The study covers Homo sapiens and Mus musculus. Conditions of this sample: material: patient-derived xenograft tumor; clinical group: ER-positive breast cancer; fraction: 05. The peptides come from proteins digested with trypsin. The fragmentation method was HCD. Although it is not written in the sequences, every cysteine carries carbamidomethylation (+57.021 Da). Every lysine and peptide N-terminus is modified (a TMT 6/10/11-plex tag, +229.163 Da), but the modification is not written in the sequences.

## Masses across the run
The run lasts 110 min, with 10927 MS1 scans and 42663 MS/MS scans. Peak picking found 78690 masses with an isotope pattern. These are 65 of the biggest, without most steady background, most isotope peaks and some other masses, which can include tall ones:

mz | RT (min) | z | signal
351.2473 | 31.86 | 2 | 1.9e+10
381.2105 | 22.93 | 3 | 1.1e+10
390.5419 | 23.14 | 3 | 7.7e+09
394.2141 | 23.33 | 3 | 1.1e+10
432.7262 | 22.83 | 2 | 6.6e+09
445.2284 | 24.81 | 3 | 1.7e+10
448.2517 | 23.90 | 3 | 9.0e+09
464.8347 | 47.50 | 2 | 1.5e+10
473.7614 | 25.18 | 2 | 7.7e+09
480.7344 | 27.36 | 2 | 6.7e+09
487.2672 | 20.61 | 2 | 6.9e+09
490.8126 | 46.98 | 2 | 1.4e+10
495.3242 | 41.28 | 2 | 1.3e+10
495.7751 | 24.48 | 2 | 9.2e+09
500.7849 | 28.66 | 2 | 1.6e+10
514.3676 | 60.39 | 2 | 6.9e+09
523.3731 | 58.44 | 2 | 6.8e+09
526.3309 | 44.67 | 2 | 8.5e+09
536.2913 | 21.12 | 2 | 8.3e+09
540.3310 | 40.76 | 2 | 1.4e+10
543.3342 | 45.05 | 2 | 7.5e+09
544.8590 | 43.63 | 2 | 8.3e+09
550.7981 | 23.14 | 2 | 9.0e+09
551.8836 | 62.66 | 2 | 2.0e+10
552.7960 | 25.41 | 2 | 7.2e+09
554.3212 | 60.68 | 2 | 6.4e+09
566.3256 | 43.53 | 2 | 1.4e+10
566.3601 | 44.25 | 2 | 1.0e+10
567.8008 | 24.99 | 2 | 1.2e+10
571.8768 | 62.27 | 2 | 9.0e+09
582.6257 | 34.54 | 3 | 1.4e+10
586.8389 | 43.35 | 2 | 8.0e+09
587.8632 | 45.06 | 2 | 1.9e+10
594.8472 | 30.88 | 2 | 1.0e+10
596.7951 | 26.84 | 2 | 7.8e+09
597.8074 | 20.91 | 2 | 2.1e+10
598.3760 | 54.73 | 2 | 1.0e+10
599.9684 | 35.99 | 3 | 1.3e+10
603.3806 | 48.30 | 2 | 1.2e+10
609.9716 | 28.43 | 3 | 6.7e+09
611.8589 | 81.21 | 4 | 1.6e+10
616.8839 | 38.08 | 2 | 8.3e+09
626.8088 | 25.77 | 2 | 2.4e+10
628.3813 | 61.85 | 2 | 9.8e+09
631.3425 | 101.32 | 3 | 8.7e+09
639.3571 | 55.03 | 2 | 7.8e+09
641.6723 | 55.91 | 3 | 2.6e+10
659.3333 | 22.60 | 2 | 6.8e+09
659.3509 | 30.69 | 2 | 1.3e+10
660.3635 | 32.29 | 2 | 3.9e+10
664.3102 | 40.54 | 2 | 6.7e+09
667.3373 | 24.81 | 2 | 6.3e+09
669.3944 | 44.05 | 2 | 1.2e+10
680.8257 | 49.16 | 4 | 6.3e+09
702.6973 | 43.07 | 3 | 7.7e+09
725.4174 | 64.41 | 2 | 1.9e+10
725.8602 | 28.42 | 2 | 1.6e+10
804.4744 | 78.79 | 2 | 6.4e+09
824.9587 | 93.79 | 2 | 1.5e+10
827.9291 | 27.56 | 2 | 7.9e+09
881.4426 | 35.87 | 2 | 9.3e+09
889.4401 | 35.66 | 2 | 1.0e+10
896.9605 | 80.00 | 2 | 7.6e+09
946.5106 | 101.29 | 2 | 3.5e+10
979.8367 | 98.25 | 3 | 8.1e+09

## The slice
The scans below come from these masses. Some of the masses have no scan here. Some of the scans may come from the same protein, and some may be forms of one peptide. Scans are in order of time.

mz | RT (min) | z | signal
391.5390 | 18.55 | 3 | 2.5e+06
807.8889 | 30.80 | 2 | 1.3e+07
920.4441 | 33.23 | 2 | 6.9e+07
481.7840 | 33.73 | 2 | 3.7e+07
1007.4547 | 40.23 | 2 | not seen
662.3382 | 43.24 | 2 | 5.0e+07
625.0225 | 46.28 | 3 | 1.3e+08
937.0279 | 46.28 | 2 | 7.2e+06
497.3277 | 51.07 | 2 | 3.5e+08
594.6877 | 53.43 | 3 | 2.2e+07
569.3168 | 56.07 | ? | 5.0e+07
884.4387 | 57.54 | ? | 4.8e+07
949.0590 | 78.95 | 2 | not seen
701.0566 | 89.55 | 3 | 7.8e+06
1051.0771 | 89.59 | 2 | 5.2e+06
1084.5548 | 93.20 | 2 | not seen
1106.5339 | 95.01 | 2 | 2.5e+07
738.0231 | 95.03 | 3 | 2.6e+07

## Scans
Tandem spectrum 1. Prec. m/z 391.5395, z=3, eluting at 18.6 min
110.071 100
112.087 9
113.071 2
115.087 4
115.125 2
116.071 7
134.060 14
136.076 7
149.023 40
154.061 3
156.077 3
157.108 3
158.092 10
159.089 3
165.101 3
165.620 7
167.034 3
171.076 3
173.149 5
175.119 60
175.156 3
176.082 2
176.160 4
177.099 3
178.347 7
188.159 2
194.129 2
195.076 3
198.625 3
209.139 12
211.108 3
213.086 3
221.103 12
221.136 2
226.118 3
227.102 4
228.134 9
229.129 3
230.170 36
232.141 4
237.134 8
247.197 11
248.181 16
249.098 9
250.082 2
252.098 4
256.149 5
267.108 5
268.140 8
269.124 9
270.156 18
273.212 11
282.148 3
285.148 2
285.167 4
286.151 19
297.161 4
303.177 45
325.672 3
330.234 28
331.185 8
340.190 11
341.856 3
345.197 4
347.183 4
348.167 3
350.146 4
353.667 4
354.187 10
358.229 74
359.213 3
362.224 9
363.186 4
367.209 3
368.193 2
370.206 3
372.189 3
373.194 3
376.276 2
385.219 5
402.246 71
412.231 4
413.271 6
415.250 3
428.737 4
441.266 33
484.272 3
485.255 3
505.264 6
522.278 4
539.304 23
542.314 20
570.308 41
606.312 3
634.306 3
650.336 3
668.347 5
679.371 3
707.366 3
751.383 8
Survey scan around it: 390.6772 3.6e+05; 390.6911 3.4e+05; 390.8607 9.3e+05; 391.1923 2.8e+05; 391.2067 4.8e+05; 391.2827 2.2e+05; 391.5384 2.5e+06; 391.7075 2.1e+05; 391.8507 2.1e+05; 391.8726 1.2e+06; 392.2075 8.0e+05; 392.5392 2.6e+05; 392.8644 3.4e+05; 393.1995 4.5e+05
Proposed sequence: QM[Oxidation]EHVQR, 99%
Source protein: THO complex subunit 2 (THOC2, Q8NI27)
Fragment assignments: 110.071 -> imm. H | 358.229 -> b1+ | 402.246 -> y3+ | 175.119 -> y1+ | 303.177 -> y2+ | 570.308 -> b3-CH4SO+ | 230.170 -> whole tag | 441.266 -> b2-CH4SO+ | 330.234 -> a1+ | 539.304 -> y4+ | 286.151 -> y2-NH3+ | 270.156 -> y4++ | 209.139 -> internal HV-CO | 158.092 -> y1-NH3+ | 112.087 -> imm. R-NH3 | 249.098 -> internal EH-H2O | 228.134 -> internal VQ | 751.383 -> y6-CH4SO+ | 237.134 -> internal HV | 505.264 -> b2+ | 267.108 -> internal EH | 385.219 -> y3-NH3+ | 668.347 -> y5+ | 285.167 -> y2-H2O+ | 522.278 -> y4-NH3+ | 634.306 -> b3+ | 707.366 -> b4-CH4SO+ | 325.672 -> y5-H2O++ | 650.336 -> y5-H2O+ | 157.108 -> y1-H2O+ | 606.312 -> a3+ | 370.206 -> parent-CH4SO+++

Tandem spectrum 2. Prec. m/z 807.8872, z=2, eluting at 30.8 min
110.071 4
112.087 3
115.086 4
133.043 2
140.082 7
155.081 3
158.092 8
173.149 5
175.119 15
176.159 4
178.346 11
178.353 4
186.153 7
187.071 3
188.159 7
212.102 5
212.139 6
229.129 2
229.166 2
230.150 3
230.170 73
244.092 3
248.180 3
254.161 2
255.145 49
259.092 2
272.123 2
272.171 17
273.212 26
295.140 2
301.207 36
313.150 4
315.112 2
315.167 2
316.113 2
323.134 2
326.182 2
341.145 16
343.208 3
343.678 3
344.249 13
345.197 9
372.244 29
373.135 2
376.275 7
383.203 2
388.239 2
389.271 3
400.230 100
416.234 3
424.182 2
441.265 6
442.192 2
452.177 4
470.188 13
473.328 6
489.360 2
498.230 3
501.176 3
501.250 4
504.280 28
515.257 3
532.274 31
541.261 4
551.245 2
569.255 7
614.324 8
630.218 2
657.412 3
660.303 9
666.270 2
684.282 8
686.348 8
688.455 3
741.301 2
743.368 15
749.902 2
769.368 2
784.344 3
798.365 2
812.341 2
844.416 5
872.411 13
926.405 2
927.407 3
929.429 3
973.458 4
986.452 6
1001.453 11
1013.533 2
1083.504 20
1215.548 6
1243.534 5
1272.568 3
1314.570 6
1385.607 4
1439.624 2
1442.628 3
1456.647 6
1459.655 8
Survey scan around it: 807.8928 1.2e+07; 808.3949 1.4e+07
Proposed sequence: AACPGGEEVDGAPR, 99%
Source protein: General transcription factor 3C polypeptide 2 (GTF3C2, Q8WUA4)
Fragment assignments: 400.230 -> y4+ | 230.170 -> whole tag | 255.145 -> y2-NH3+ | 301.207 -> b1+ | 532.274 -> b3+ | 372.244 -> b2+ | 504.280 -> a3+ | 273.212 -> a1+ | 1083.504 -> y11+ | 272.171 -> y2+ | 341.145 -> internal PGGE | 743.368 -> b6+ | 175.119 -> y1+ | 344.249 -> a2+ | 872.411 -> b7+ | 470.188 -> internal PGGEE | 1001.453 -> b8+ | 686.348 -> b5+ | 158.092 -> y1-NH3+ | 614.324 -> y6+ | 569.255 -> internal PGGEEV | 1314.570 -> y13+ | 1215.548 -> b10+ | 986.452 -> y10+ | 844.416 -> a7+ | 212.102 -> internal PGG | 1243.534 -> y12+ | 973.458 -> a8+ | 187.071 -> internal GE | 515.257 -> y5+ | 929.429 -> y9+ | 343.208 -> y3+ | 244.092 -> internal GGE | 112.087 -> imm. R-NH3 | 1272.568 -> b11+ | 155.081 -> internal PG | 498.230 -> y5-NH3+ | 373.135 -> internal GGEE | 316.113 -> internal GEE | 326.182 -> y3-NH3+ | 133.043 -> imm. C(cam) | 383.203 -> y4-NH3+ | 254.161 -> y2-H2O+ | 315.112 -> internal CPG | 272.123 -> internal VDG | 259.092 -> internal EE

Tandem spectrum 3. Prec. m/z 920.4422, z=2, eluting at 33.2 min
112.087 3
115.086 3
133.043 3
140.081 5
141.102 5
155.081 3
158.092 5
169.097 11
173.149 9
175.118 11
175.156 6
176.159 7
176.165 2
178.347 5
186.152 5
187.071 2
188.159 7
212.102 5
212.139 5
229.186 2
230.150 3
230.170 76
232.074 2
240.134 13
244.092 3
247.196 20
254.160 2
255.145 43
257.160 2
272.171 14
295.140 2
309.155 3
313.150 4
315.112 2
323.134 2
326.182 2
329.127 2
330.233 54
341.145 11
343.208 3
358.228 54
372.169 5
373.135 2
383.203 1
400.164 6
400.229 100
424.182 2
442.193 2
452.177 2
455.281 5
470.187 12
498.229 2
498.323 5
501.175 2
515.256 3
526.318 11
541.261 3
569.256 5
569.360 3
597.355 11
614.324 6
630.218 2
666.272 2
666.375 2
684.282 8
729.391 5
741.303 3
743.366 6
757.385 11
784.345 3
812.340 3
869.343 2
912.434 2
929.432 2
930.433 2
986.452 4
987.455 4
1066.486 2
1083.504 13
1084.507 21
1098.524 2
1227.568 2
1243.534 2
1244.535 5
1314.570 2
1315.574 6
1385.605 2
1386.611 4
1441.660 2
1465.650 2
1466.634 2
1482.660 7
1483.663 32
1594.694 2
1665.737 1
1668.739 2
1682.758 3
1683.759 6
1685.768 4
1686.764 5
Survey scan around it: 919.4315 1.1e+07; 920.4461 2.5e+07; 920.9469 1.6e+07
Relative to scan 2, the neutral mass is about 225.11 Da heavier. Shared peaks include that scan's y4+, y5+, y6+, y9+, y10+, y11+, y12+ and y13+. Shifted by that mass: scan 2's b1+ to 526.318 (b3+ here), b2+ to 597.355 (b4+ here), b3+ to 757.385 (b5+ here).
Proposed sequence: QPAACPGGEEVDGAPR, 99%
Source protein: General transcription factor 3C polypeptide 2 (GTF3C2, Q8WUA4)
Fragment assignments: 400.229 -> y4+ | 230.170 -> whole tag | 330.233 -> a1+ | 358.228 -> b1+ | 255.145 -> y2-NH3+ | 272.171 -> y2+ | 240.134 -> internal PAA | 1083.504 -> y11+ | 470.187 -> internal PGGEE | 169.097 -> internal PA | 341.145 -> internal PGGE | 175.118 -> y1+ | 526.318 -> b3+ | 757.385 -> b5+ | 597.355 -> b4+ | 1482.660 -> y15+ | 400.164 -> internal PAAC | 614.324 -> y6+ | 743.366 -> y7+ | 729.391 -> a5+ | 158.092 -> y1-NH3+ | 498.323 -> a3+ | 569.256 -> internal PGGEEV | 212.102 -> internal PGG | 141.102 -> internal PA-CO | 455.281 -> b2+ | 987.455 -> y10+ iso1 | 986.452 -> y10+ | 569.360 -> a4+ | 515.256 -> y5+ | 343.208 -> y3+ | 244.092 -> internal GGE | 133.043 -> imm. C(cam) | 112.087 -> imm. R-NH3 | 155.081 -> internal PG | 1243.534 -> y12+ | 498.229 -> y5-NH3+ | 373.135 -> internal GGEE | 1066.486 -> y11-NH3+ | 315.112 -> internal CPG | 1314.570 -> y13+ | 930.433 -> y9+ iso1 | 326.182 -> y3-NH3+ | 232.074 -> internal AC | 329.127 -> internal ACP | 929.432 -> y9+ | 254.160 -> y2-H2O+ | 187.071 -> internal GE | 1385.605 -> y14+ | 383.203 -> y4-NH3+

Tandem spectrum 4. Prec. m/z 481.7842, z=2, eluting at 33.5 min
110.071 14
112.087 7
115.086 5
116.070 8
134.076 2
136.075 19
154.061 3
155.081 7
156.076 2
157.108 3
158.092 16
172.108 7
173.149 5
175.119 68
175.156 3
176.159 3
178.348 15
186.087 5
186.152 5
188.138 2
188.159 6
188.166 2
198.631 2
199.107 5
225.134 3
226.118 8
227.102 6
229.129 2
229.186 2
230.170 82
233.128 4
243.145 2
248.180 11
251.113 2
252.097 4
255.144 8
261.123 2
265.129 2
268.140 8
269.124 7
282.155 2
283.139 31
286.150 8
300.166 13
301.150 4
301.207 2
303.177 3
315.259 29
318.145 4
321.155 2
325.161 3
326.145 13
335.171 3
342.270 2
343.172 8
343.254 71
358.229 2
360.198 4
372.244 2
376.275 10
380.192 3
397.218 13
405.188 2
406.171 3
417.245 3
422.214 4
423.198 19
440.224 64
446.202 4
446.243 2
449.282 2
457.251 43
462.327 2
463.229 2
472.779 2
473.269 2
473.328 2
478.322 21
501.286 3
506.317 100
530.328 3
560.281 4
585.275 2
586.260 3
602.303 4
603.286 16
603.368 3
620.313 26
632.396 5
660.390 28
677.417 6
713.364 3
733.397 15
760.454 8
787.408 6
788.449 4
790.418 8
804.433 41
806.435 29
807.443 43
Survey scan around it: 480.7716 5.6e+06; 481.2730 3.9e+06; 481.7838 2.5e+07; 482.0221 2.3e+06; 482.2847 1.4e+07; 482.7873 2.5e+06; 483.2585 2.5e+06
Proposed sequence: no peptide assigned

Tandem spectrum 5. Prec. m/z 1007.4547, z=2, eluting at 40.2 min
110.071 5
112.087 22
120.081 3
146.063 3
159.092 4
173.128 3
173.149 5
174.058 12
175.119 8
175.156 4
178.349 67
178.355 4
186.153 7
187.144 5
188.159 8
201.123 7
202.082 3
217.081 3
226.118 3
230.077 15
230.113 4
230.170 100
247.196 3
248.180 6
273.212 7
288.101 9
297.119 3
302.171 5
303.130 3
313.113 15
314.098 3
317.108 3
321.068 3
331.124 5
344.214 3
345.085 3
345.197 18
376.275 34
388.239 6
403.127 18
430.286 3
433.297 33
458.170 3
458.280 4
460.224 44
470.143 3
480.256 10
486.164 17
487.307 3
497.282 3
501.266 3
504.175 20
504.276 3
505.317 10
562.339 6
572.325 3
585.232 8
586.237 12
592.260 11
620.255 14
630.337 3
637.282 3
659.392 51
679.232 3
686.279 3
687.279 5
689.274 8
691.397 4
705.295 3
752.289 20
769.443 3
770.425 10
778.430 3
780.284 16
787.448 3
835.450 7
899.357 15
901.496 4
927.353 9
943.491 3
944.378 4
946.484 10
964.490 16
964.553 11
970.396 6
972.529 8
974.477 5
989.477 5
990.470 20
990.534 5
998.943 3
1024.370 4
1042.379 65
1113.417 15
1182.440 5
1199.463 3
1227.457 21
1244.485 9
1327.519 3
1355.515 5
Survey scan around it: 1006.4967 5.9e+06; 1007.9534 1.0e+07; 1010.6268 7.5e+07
Proposed sequence: DDCCFDANQPEGK, 99%
Source protein: Disintegrin and metalloproteinase domain-containing protein 10 (Adam10, O35598, Mus musculus)
Fragment assignments: 230.170 -> whole tag | 1042.379 -> b6+ | 659.392 -> y4+ | 460.224 -> b2+ | 376.275 -> y1+ | 433.297 -> y2+ | 1227.457 -> b8+ | 752.289 -> a4+ | 345.197 -> b1+ | 780.284 -> b4+ | 899.357 -> a5+ | 1113.417 -> b7+ | 620.255 -> b3+ | 592.260 -> a3+ | 770.425 -> y5-NH3+ | 927.353 -> b5+ | 972.529 -> y7+ | 562.339 -> y3+ | 1355.515 -> b9+ | 901.496 -> y6+ | 1024.370 -> b6-H2O+ | 1199.463 -> a8+ | 787.448 -> y5+ | 120.081 -> imm. F | 769.443 -> y5-H2O+ | 998.943 -> parent-NH3++ | 1327.519 -> a9+

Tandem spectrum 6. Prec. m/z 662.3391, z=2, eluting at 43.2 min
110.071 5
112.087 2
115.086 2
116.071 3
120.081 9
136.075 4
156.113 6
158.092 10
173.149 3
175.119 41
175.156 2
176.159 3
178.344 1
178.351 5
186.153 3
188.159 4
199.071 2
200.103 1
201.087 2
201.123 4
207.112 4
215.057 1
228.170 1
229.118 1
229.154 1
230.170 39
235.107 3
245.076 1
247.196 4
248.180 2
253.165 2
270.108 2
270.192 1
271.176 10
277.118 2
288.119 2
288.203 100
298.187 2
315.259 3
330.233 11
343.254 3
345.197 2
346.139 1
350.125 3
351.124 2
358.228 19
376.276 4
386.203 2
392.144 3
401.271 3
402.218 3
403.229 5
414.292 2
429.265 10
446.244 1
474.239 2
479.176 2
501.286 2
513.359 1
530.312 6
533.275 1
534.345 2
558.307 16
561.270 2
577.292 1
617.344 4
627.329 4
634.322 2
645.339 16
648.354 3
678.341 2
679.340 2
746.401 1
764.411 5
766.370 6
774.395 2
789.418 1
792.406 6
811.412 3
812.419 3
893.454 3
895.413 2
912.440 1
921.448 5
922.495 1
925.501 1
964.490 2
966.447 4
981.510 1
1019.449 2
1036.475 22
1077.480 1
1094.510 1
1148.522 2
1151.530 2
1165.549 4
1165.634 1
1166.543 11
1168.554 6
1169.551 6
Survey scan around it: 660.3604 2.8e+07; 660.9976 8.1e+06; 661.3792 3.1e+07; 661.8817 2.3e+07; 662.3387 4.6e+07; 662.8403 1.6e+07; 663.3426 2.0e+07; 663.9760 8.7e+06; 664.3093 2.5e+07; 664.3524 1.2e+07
Proposed sequence: QAESFEDLR, 99%
Source protein: THO complex subunit 2 (THOC2, Q8NI27)
Fragment assignments: 288.203 -> y2+ | 175.119 -> y1+ | 230.170 -> whole tag | 1036.475 -> b7+ | 358.228 -> b1+ | 558.307 -> b3+ | 645.339 -> b4+ | 330.233 -> a1+ | 271.176 -> y2-NH3+ | 158.092 -> y1-NH3+ | 429.265 -> b2+ | 120.081 -> imm. F | 792.406 -> b5+ | 766.370 -> y6+ | 530.312 -> a3+ | 921.448 -> b6+ | 764.411 -> a5+ | 403.229 -> y3+ | 966.447 -> y8+ | 201.123 -> internal DL-CO | 627.329 -> b4-H2O+ | 207.112 -> internal SF-CO | 617.344 -> a4+ | 401.271 -> a2+ | 235.107 -> internal SF | 392.144 -> internal FED | 893.454 -> a6+ | 112.087 -> imm. R-NH3 | 679.340 -> y5+ | 201.087 -> internal AE | 386.203 -> y3-NH3+ | 774.395 -> b5-H2O+ | 479.176 -> internal SFED | 277.118 -> internal FE | 288.119 -> internal AES | 895.413 -> y7+ | 1019.449 -> b7-NH3+ | 270.108 -> internal AES-H2O | 245.076 -> internal ED | 229.118 -> internal DL | 270.192 -> y2-H2O+

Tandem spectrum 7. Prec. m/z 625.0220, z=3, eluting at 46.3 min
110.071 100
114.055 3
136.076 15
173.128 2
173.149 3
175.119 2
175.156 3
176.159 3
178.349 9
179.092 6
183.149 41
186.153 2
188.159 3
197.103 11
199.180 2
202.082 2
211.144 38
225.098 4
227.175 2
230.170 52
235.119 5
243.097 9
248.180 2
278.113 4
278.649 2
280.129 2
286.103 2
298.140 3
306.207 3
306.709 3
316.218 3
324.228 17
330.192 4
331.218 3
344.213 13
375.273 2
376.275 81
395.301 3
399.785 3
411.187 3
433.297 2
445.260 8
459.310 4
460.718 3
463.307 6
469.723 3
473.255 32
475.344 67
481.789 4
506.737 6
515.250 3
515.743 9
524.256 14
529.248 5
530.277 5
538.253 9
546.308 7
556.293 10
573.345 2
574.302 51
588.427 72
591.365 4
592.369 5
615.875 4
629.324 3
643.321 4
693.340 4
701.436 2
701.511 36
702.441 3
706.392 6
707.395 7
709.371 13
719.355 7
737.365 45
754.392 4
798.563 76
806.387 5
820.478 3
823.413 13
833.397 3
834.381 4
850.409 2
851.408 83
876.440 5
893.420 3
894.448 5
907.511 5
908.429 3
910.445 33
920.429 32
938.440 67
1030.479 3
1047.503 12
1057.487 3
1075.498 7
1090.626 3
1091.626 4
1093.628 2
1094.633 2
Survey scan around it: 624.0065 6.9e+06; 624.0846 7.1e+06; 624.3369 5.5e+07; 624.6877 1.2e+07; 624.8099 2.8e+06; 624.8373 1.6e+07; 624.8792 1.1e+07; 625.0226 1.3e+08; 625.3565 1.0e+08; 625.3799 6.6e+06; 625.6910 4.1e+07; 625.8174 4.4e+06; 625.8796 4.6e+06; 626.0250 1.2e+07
Proposed sequence: NETYNSHPLLVK, 99%
Source protein: THO complex subunit 2 (THOC2, Q8NI27)
Fragment assignments: 110.071 -> imm. H | 851.408 -> b5+ | 376.275 -> y1+ | 798.563 -> y5+ | 588.427 -> y3+ | 475.344 -> y2+ | 938.440 -> b6+ | 230.170 -> whole tag | 574.302 -> b3+ | 737.365 -> b4+ | 183.149 -> internal PL-CO | 211.144 -> internal PL | 701.511 -> y4+ | 910.445 -> a6+ | 920.429 -> b6-H2O+ | 473.255 -> b2+ | 324.228 -> internal PLL | 136.076 -> imm. Y | 344.213 -> b1+ | 709.371 -> a4+ | 823.413 -> a5+ | 1047.503 -> a7+ | 197.103 -> internal SH-CO | 556.293 -> b3-H2O+ | 538.253 -> b7++ | 445.260 -> a2+ | 546.308 -> a3+ | 1075.498 -> b7+ | 719.355 -> b4-H2O+ | 529.248 -> b7-H2O++ | 235.119 -> internal HP | 225.098 -> internal SH | 643.321 -> b9++ | 278.113 -> internal YN | 834.381 -> b5-NH3+ | 316.218 -> a1+ | 833.397 -> b5-H2O+ | 1057.487 -> b7-H2O+ | 399.785 -> y5++ | 199.180 -> internal LL-CO | 227.175 -> internal LL | 202.082 -> internal NS

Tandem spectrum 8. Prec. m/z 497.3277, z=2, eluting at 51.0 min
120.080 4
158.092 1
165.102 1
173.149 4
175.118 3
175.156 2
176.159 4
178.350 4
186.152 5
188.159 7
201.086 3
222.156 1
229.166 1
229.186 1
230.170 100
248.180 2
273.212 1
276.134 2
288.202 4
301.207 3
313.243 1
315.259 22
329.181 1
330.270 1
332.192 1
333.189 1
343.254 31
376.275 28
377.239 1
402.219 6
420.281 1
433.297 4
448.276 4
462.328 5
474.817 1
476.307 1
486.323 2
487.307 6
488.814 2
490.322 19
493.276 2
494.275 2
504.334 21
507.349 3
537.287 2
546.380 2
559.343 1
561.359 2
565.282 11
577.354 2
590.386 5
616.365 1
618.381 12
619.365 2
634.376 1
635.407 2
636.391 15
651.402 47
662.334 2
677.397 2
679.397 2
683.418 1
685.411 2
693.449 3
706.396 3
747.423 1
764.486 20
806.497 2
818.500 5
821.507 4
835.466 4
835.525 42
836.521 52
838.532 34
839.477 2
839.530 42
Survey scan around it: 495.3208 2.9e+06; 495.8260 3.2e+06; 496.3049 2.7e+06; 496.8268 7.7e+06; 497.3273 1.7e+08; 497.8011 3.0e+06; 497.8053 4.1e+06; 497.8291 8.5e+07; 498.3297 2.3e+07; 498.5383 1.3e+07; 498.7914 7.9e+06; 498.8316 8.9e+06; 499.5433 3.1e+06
Proposed sequence: no reliable match

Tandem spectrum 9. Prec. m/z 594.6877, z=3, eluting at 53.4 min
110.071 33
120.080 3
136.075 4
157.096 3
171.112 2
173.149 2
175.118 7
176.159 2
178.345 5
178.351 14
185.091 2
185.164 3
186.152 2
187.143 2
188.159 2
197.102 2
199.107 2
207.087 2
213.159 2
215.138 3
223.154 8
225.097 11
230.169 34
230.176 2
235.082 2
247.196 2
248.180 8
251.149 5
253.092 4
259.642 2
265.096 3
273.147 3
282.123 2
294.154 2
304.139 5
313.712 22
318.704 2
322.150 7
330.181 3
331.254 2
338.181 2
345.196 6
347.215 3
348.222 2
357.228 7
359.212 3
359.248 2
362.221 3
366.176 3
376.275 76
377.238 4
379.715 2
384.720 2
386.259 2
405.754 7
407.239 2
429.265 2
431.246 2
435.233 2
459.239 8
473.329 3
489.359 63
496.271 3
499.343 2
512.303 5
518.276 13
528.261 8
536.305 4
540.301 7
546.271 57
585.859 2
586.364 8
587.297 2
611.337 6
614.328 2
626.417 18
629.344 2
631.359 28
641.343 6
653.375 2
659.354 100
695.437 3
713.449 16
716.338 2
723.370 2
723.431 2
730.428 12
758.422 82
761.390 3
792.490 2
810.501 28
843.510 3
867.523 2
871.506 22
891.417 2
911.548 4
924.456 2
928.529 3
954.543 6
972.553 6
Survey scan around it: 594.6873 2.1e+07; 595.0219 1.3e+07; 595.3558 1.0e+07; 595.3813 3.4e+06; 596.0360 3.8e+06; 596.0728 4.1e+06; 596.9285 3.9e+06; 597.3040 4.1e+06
Proposed sequence: DNSLVLTPSHIK, 99%
Source protein: Cyclin-dependent kinase 7 (CDK7, P50613)
Fragment assignments: 659.354 -> b4+ | 758.422 -> b5+ | 376.275 -> y1+ | 489.359 -> y2+ | 546.271 -> b3+ | 230.169 -> whole tag | 110.071 -> imm. H | 810.501 -> y5+ | 631.359 -> a4+ | 871.506 -> b6+ | 313.712 -> y3++ | 626.417 -> y3+ | 713.449 -> y4+ | 518.276 -> a3+ | 730.428 -> a5+ | 225.097 -> internal SH | 528.261 -> b3-H2O+ | 459.239 -> b2+ | 223.154 -> internal HI-CO | 322.150 -> internal PSH | 405.754 -> y5++ | 357.228 -> y4++ | 954.543 -> b7-H2O+ | 972.553 -> b7+ | 345.196 -> b1+ | 641.343 -> b4-H2O+ | 251.149 -> internal HI | 304.139 -> internal PSH-H2O | 911.548 -> y6+ | 157.096 -> internal PS-CO | 215.138 -> internal LT | 185.164 -> internal LV-CO | 695.437 -> y4-H2O+ | 843.510 -> a6+ | 199.107 -> internal TP | 338.181 -> internal SHI | 431.246 -> a2+ | 197.102 -> internal SH-CO | 207.087 -> internal SH-H2O | 792.490 -> y5-H2O+ | 213.159 -> internal LV | 171.112 -> internal TP-CO | 348.222 -> y4-H2O++ | 359.248 -> y1-NH3+ | 185.091 -> internal PS | 435.233 -> internal PSHI | 187.143 -> internal LT-CO

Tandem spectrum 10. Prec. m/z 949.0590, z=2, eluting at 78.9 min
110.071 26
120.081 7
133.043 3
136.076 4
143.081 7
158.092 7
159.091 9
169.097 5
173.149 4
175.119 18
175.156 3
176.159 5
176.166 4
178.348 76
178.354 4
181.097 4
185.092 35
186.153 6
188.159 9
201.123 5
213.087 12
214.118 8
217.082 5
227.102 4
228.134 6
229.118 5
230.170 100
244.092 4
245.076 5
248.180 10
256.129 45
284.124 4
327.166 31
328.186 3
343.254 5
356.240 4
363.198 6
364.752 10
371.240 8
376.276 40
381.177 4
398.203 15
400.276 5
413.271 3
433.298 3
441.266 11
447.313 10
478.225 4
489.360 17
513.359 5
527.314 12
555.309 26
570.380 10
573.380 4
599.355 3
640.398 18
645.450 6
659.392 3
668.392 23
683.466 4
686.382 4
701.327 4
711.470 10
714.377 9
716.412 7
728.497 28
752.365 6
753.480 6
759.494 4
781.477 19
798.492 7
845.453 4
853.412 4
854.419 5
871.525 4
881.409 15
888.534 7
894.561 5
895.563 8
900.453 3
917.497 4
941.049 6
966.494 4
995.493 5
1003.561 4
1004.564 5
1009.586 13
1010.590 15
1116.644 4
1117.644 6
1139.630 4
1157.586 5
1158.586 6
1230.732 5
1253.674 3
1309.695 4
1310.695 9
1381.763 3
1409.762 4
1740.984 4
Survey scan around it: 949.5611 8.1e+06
Proposed sequence: PNNLLLDENGVLK, 99%
Source protein: Cyclin-dependent kinase 7 (CDK7, P50613)
Fragment assignments: 230.170 -> whole tag | 376.276 -> y1+ | 555.309 -> b3+ | 668.392 -> b4+ | 781.477 -> b5+ | 640.398 -> a4+ | 489.360 -> y2+ | 1010.590 -> b7+ iso1 | 1009.586 -> b7+ | 527.314 -> a3+ | 441.266 -> b2+ | 888.534 -> y6+ | 645.450 -> y4+ | 753.480 -> a5+ | 894.561 -> b6+ | 1004.564 -> y7+ iso1 | 1309.695 -> b10+ | 1003.561 -> y7+ | 759.494 -> y5+ | 1116.644 -> y8+ | 413.271 -> a2+

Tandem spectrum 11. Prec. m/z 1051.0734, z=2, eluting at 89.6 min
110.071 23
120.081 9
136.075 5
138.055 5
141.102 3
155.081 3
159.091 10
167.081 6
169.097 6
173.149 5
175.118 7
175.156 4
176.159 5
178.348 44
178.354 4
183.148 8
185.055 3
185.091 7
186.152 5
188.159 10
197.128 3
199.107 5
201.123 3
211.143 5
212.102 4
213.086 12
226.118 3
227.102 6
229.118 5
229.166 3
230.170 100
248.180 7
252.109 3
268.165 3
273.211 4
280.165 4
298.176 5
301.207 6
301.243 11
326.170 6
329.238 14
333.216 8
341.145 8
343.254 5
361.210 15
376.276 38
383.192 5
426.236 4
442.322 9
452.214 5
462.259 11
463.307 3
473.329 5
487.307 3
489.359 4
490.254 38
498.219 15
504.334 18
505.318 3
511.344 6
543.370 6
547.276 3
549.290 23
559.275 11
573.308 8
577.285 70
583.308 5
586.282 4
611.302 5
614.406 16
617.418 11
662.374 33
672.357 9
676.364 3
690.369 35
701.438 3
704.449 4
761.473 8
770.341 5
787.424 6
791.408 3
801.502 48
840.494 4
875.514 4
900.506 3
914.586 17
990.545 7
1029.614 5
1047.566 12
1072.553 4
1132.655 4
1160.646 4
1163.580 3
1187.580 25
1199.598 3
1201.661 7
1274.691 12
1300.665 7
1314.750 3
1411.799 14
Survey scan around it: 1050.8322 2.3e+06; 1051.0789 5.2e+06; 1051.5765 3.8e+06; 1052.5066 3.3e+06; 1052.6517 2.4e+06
Proposed sequence: MESLPLGDDLPSLQK, 90%
Source protein: Utrophin (Utrn, E9Q6R7, Mus musculus)
Fragment assignments: 230.170 -> whole tag | 577.285 -> b3+ | 801.502 -> y5+ | 376.276 -> y1+ | 490.254 -> b2+ | 690.369 -> b4+ | 662.374 -> a4+ | 1187.580 -> b9+ | 549.290 -> a3+ | 504.334 -> y2+ | 914.586 -> y6+ | 361.210 -> b1+ | 498.219 -> internal PLGDD | 1411.799 -> y11+ | 462.259 -> a2+ | 559.275 -> b3-H2O+ | 617.418 -> y3+ | 672.357 -> b4-H2O+ | 333.216 -> a1+ | 183.148 -> internal LP-CO | 1300.665 -> b10+ | 185.091 -> internal PS | 1201.661 -> y9+ | 326.170 -> internal DLP | 167.081 -> internal PS-H2O | 787.424 -> b5+ | 229.118 -> internal DL | 211.143 -> internal LP | 383.192 -> internal PLGD | 1029.614 -> y7+ | 611.302 -> internal PLGDDL | 298.176 -> internal SLP | 280.165 -> internal SLP-H2O | 704.449 -> y4+ | 1072.553 -> b8+ | 426.236 -> internal PSLQ | 900.506 -> b6+ | 268.165 -> internal PLG | 201.123 -> internal SL | 487.307 -> y2-NH3+ | 1314.750 -> y10+

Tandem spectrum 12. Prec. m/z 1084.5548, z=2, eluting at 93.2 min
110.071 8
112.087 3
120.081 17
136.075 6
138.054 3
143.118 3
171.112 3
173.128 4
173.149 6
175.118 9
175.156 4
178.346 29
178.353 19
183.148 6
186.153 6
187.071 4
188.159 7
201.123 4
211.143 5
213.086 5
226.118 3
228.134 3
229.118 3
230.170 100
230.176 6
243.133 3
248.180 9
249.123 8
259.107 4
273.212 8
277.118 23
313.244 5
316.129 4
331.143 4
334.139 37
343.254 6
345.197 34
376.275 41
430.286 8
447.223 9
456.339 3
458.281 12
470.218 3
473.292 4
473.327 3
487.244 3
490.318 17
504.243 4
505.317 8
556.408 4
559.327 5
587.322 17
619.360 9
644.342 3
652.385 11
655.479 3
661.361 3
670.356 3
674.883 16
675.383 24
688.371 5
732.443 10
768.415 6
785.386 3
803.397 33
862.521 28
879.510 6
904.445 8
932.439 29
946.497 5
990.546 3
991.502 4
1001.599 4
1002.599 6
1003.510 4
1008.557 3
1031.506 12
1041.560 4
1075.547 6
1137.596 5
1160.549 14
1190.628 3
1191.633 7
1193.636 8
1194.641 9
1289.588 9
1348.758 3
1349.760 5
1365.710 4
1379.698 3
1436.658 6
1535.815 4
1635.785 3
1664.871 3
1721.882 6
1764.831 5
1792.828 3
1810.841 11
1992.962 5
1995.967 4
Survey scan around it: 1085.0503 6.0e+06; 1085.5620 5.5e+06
Proposed sequence: DLETDEVEEFLENK, 99%
Source protein: Transcription regulator protein BACH1 (BACH1, O14867)
Fragment assignments: 230.170 -> whole tag | 376.275 -> y1+ | 345.197 -> b1+ | 803.397 -> b5+ | 932.439 -> b6+ | 587.322 -> b3+ | 120.081 -> imm. F | 490.318 -> y2+ | 1160.549 -> b8+ | 458.281 -> b2+ | 1031.506 -> b7+ | 732.443 -> y4+ | 1289.588 -> b9+ | 619.360 -> y3+ | 430.286 -> a2+ | 904.445 -> a6+ | 879.510 -> y5+ | 1075.547 -> parent-H2O++ | 1436.658 -> b10+ | 559.327 -> a3+ | 688.371 -> b4+ | 1764.831 -> a13+ | 1137.596 -> y7+ | 504.243 -> internal FLEN | 1365.710 -> y9+ | 473.292 -> y2-NH3+ | 1003.510 -> a7+ | 670.356 -> b4-H2O+ | 990.546 -> y6-H2O+ | 1008.557 -> y6+ | 785.386 -> b5-H2O+ | 1792.828 -> b13+

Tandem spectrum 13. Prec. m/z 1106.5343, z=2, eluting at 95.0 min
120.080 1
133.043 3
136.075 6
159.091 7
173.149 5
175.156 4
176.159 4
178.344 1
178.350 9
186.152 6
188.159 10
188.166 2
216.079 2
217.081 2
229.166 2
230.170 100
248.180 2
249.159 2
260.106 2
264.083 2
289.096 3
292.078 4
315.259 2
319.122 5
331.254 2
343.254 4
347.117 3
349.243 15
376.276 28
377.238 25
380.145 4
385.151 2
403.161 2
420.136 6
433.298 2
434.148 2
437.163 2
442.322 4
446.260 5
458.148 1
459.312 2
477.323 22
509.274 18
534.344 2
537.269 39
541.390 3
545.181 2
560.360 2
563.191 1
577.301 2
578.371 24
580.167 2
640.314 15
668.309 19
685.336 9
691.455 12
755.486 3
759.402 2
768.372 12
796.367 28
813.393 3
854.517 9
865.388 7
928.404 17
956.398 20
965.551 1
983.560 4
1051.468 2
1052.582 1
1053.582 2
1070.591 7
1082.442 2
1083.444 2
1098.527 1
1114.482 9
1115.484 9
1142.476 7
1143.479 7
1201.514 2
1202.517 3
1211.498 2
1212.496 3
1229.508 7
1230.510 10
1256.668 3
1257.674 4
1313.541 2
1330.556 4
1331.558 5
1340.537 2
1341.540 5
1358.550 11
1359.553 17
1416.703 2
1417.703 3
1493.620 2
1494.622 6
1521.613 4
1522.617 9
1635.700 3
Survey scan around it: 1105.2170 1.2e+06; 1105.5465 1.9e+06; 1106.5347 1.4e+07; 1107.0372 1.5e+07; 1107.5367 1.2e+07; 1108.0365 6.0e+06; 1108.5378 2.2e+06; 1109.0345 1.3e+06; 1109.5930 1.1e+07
Proposed sequence: FCMQCWSEYLTTK, 99%
Source protein: E3 ubiquitin-protein ligase ARIH1 (ARIH1, Q9Y4X5)
Fragment assignments: 230.170 -> whole tag | 537.269 -> b2+ | 376.276 -> y1+ | 796.367 -> b4+ | 377.238 -> b1+ | 578.371 -> y3+ | 477.323 -> y2+ | 956.398 -> b5+ | 668.309 -> b3+ | 509.274 -> a2+ | 928.404 -> a5+ | 1359.553 -> b8+ iso1 | 349.243 -> a1+ | 640.314 -> a3+ | 768.372 -> a4+ | 691.455 -> y4+ | 1358.550 -> b8+ | 1230.510 -> b7+ iso1 | 854.517 -> y5+ | 1115.484 -> a6+ iso1 | 1114.482 -> a6+ | 159.091 -> imm. W | 1229.508 -> b7+ | 1143.479 -> b6+ iso1 | 1070.591 -> y7+ | 1142.476 -> b6+ | 420.136 -> internal CMQ | 136.075 -> imm. Y | 1331.558 -> a8+ iso1 | 319.122 -> internal CW-CO | 1330.556 -> a8+ | 380.145 -> internal SEY | 1257.674 -> y8+ iso1 | 1521.613 -> b9+ | 983.560 -> y6+ | 292.078 -> internal CM | 133.043 -> imm. C(cam) | 1212.496 -> b7-H2O+ iso1 | 347.117 -> internal CW | 1417.703 -> y9+ iso1 | 289.096 -> internal QC | 1202.517 -> a7+ iso1 | 1256.668 -> y8+ | 1493.620 -> a9+ | 1340.537 -> b8-H2O+ | 264.083 -> internal CM-CO | 1211.498 -> b7-H2O+ | 1201.514 -> a7+ | 580.167 -> internal CMQC | 217.081 -> internal SE | 385.151 -> internal WSE-H2O | 459.312 -> y2-H2O+ | 560.360 -> y3-H2O+ | 1416.703 -> y9+ | 434.148 -> internal CWS | 403.161 -> internal WSE | 260.106 -> internal MQ | 120.080 -> imm. F | 965.551 -> y6-H2O+ | 1052.582 -> y7-H2O+ | 563.191 -> internal CWSE

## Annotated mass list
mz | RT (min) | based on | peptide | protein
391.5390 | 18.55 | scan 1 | QM[Oxidation]EHVQR | THOC2
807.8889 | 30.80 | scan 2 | AACPGGEEVDGAPR | GTF3C2
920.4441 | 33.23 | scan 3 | QPAACPGGEEVDGAPR | GTF3C2
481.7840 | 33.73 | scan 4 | unlabelled | -
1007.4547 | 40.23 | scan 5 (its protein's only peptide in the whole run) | DDCCFDANQPEGK | Adam10 (rests on one peptide)
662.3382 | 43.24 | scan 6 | QAESFEDLR | THOC2
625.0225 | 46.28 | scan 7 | NETYNSHPLLVK | THOC2
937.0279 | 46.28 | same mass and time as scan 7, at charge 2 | NETYNSHPLLVK | THOC2
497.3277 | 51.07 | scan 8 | unlabelled | -
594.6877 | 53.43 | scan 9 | DNSLVLTPSHIK | CDK7
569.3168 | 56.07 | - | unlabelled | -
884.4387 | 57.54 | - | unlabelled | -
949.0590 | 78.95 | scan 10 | PNNLLLDENGVLK | CDK7
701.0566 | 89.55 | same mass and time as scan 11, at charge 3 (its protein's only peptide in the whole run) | MESLPLGDDLPSLQK | Utrn (rests on one peptide)
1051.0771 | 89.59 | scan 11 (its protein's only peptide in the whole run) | MESLPLGDDLPSLQK | Utrn (rests on one peptide)
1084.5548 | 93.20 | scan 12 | DLETDEVEEFLENK | BACH1
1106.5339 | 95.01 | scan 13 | FCMQCWSEYLTTK | ARIH1
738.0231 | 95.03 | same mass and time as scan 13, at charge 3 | FCMQCWSEYLTTK | ARIH1

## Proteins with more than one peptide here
- Scans 1, 6 and 7: 3 peptides of THO complex subunit 2 (THOC2, Q8NI27). These scans cover residues 420-428, 529-540 and 945-951 of its 1593 residues.
- Scans 2 and 3: 2 peptides of General transcription factor 3C polypeptide 2 (GTF3C2, Q8WUA4). These scans cover residues 229-244 of its 911 residues.
- Scans 9 and 10: 2 peptides of Cyclin-dependent kinase 7 (CDK7, P50613). These scans cover residues 104-115 and 140-152 of its 346 residues.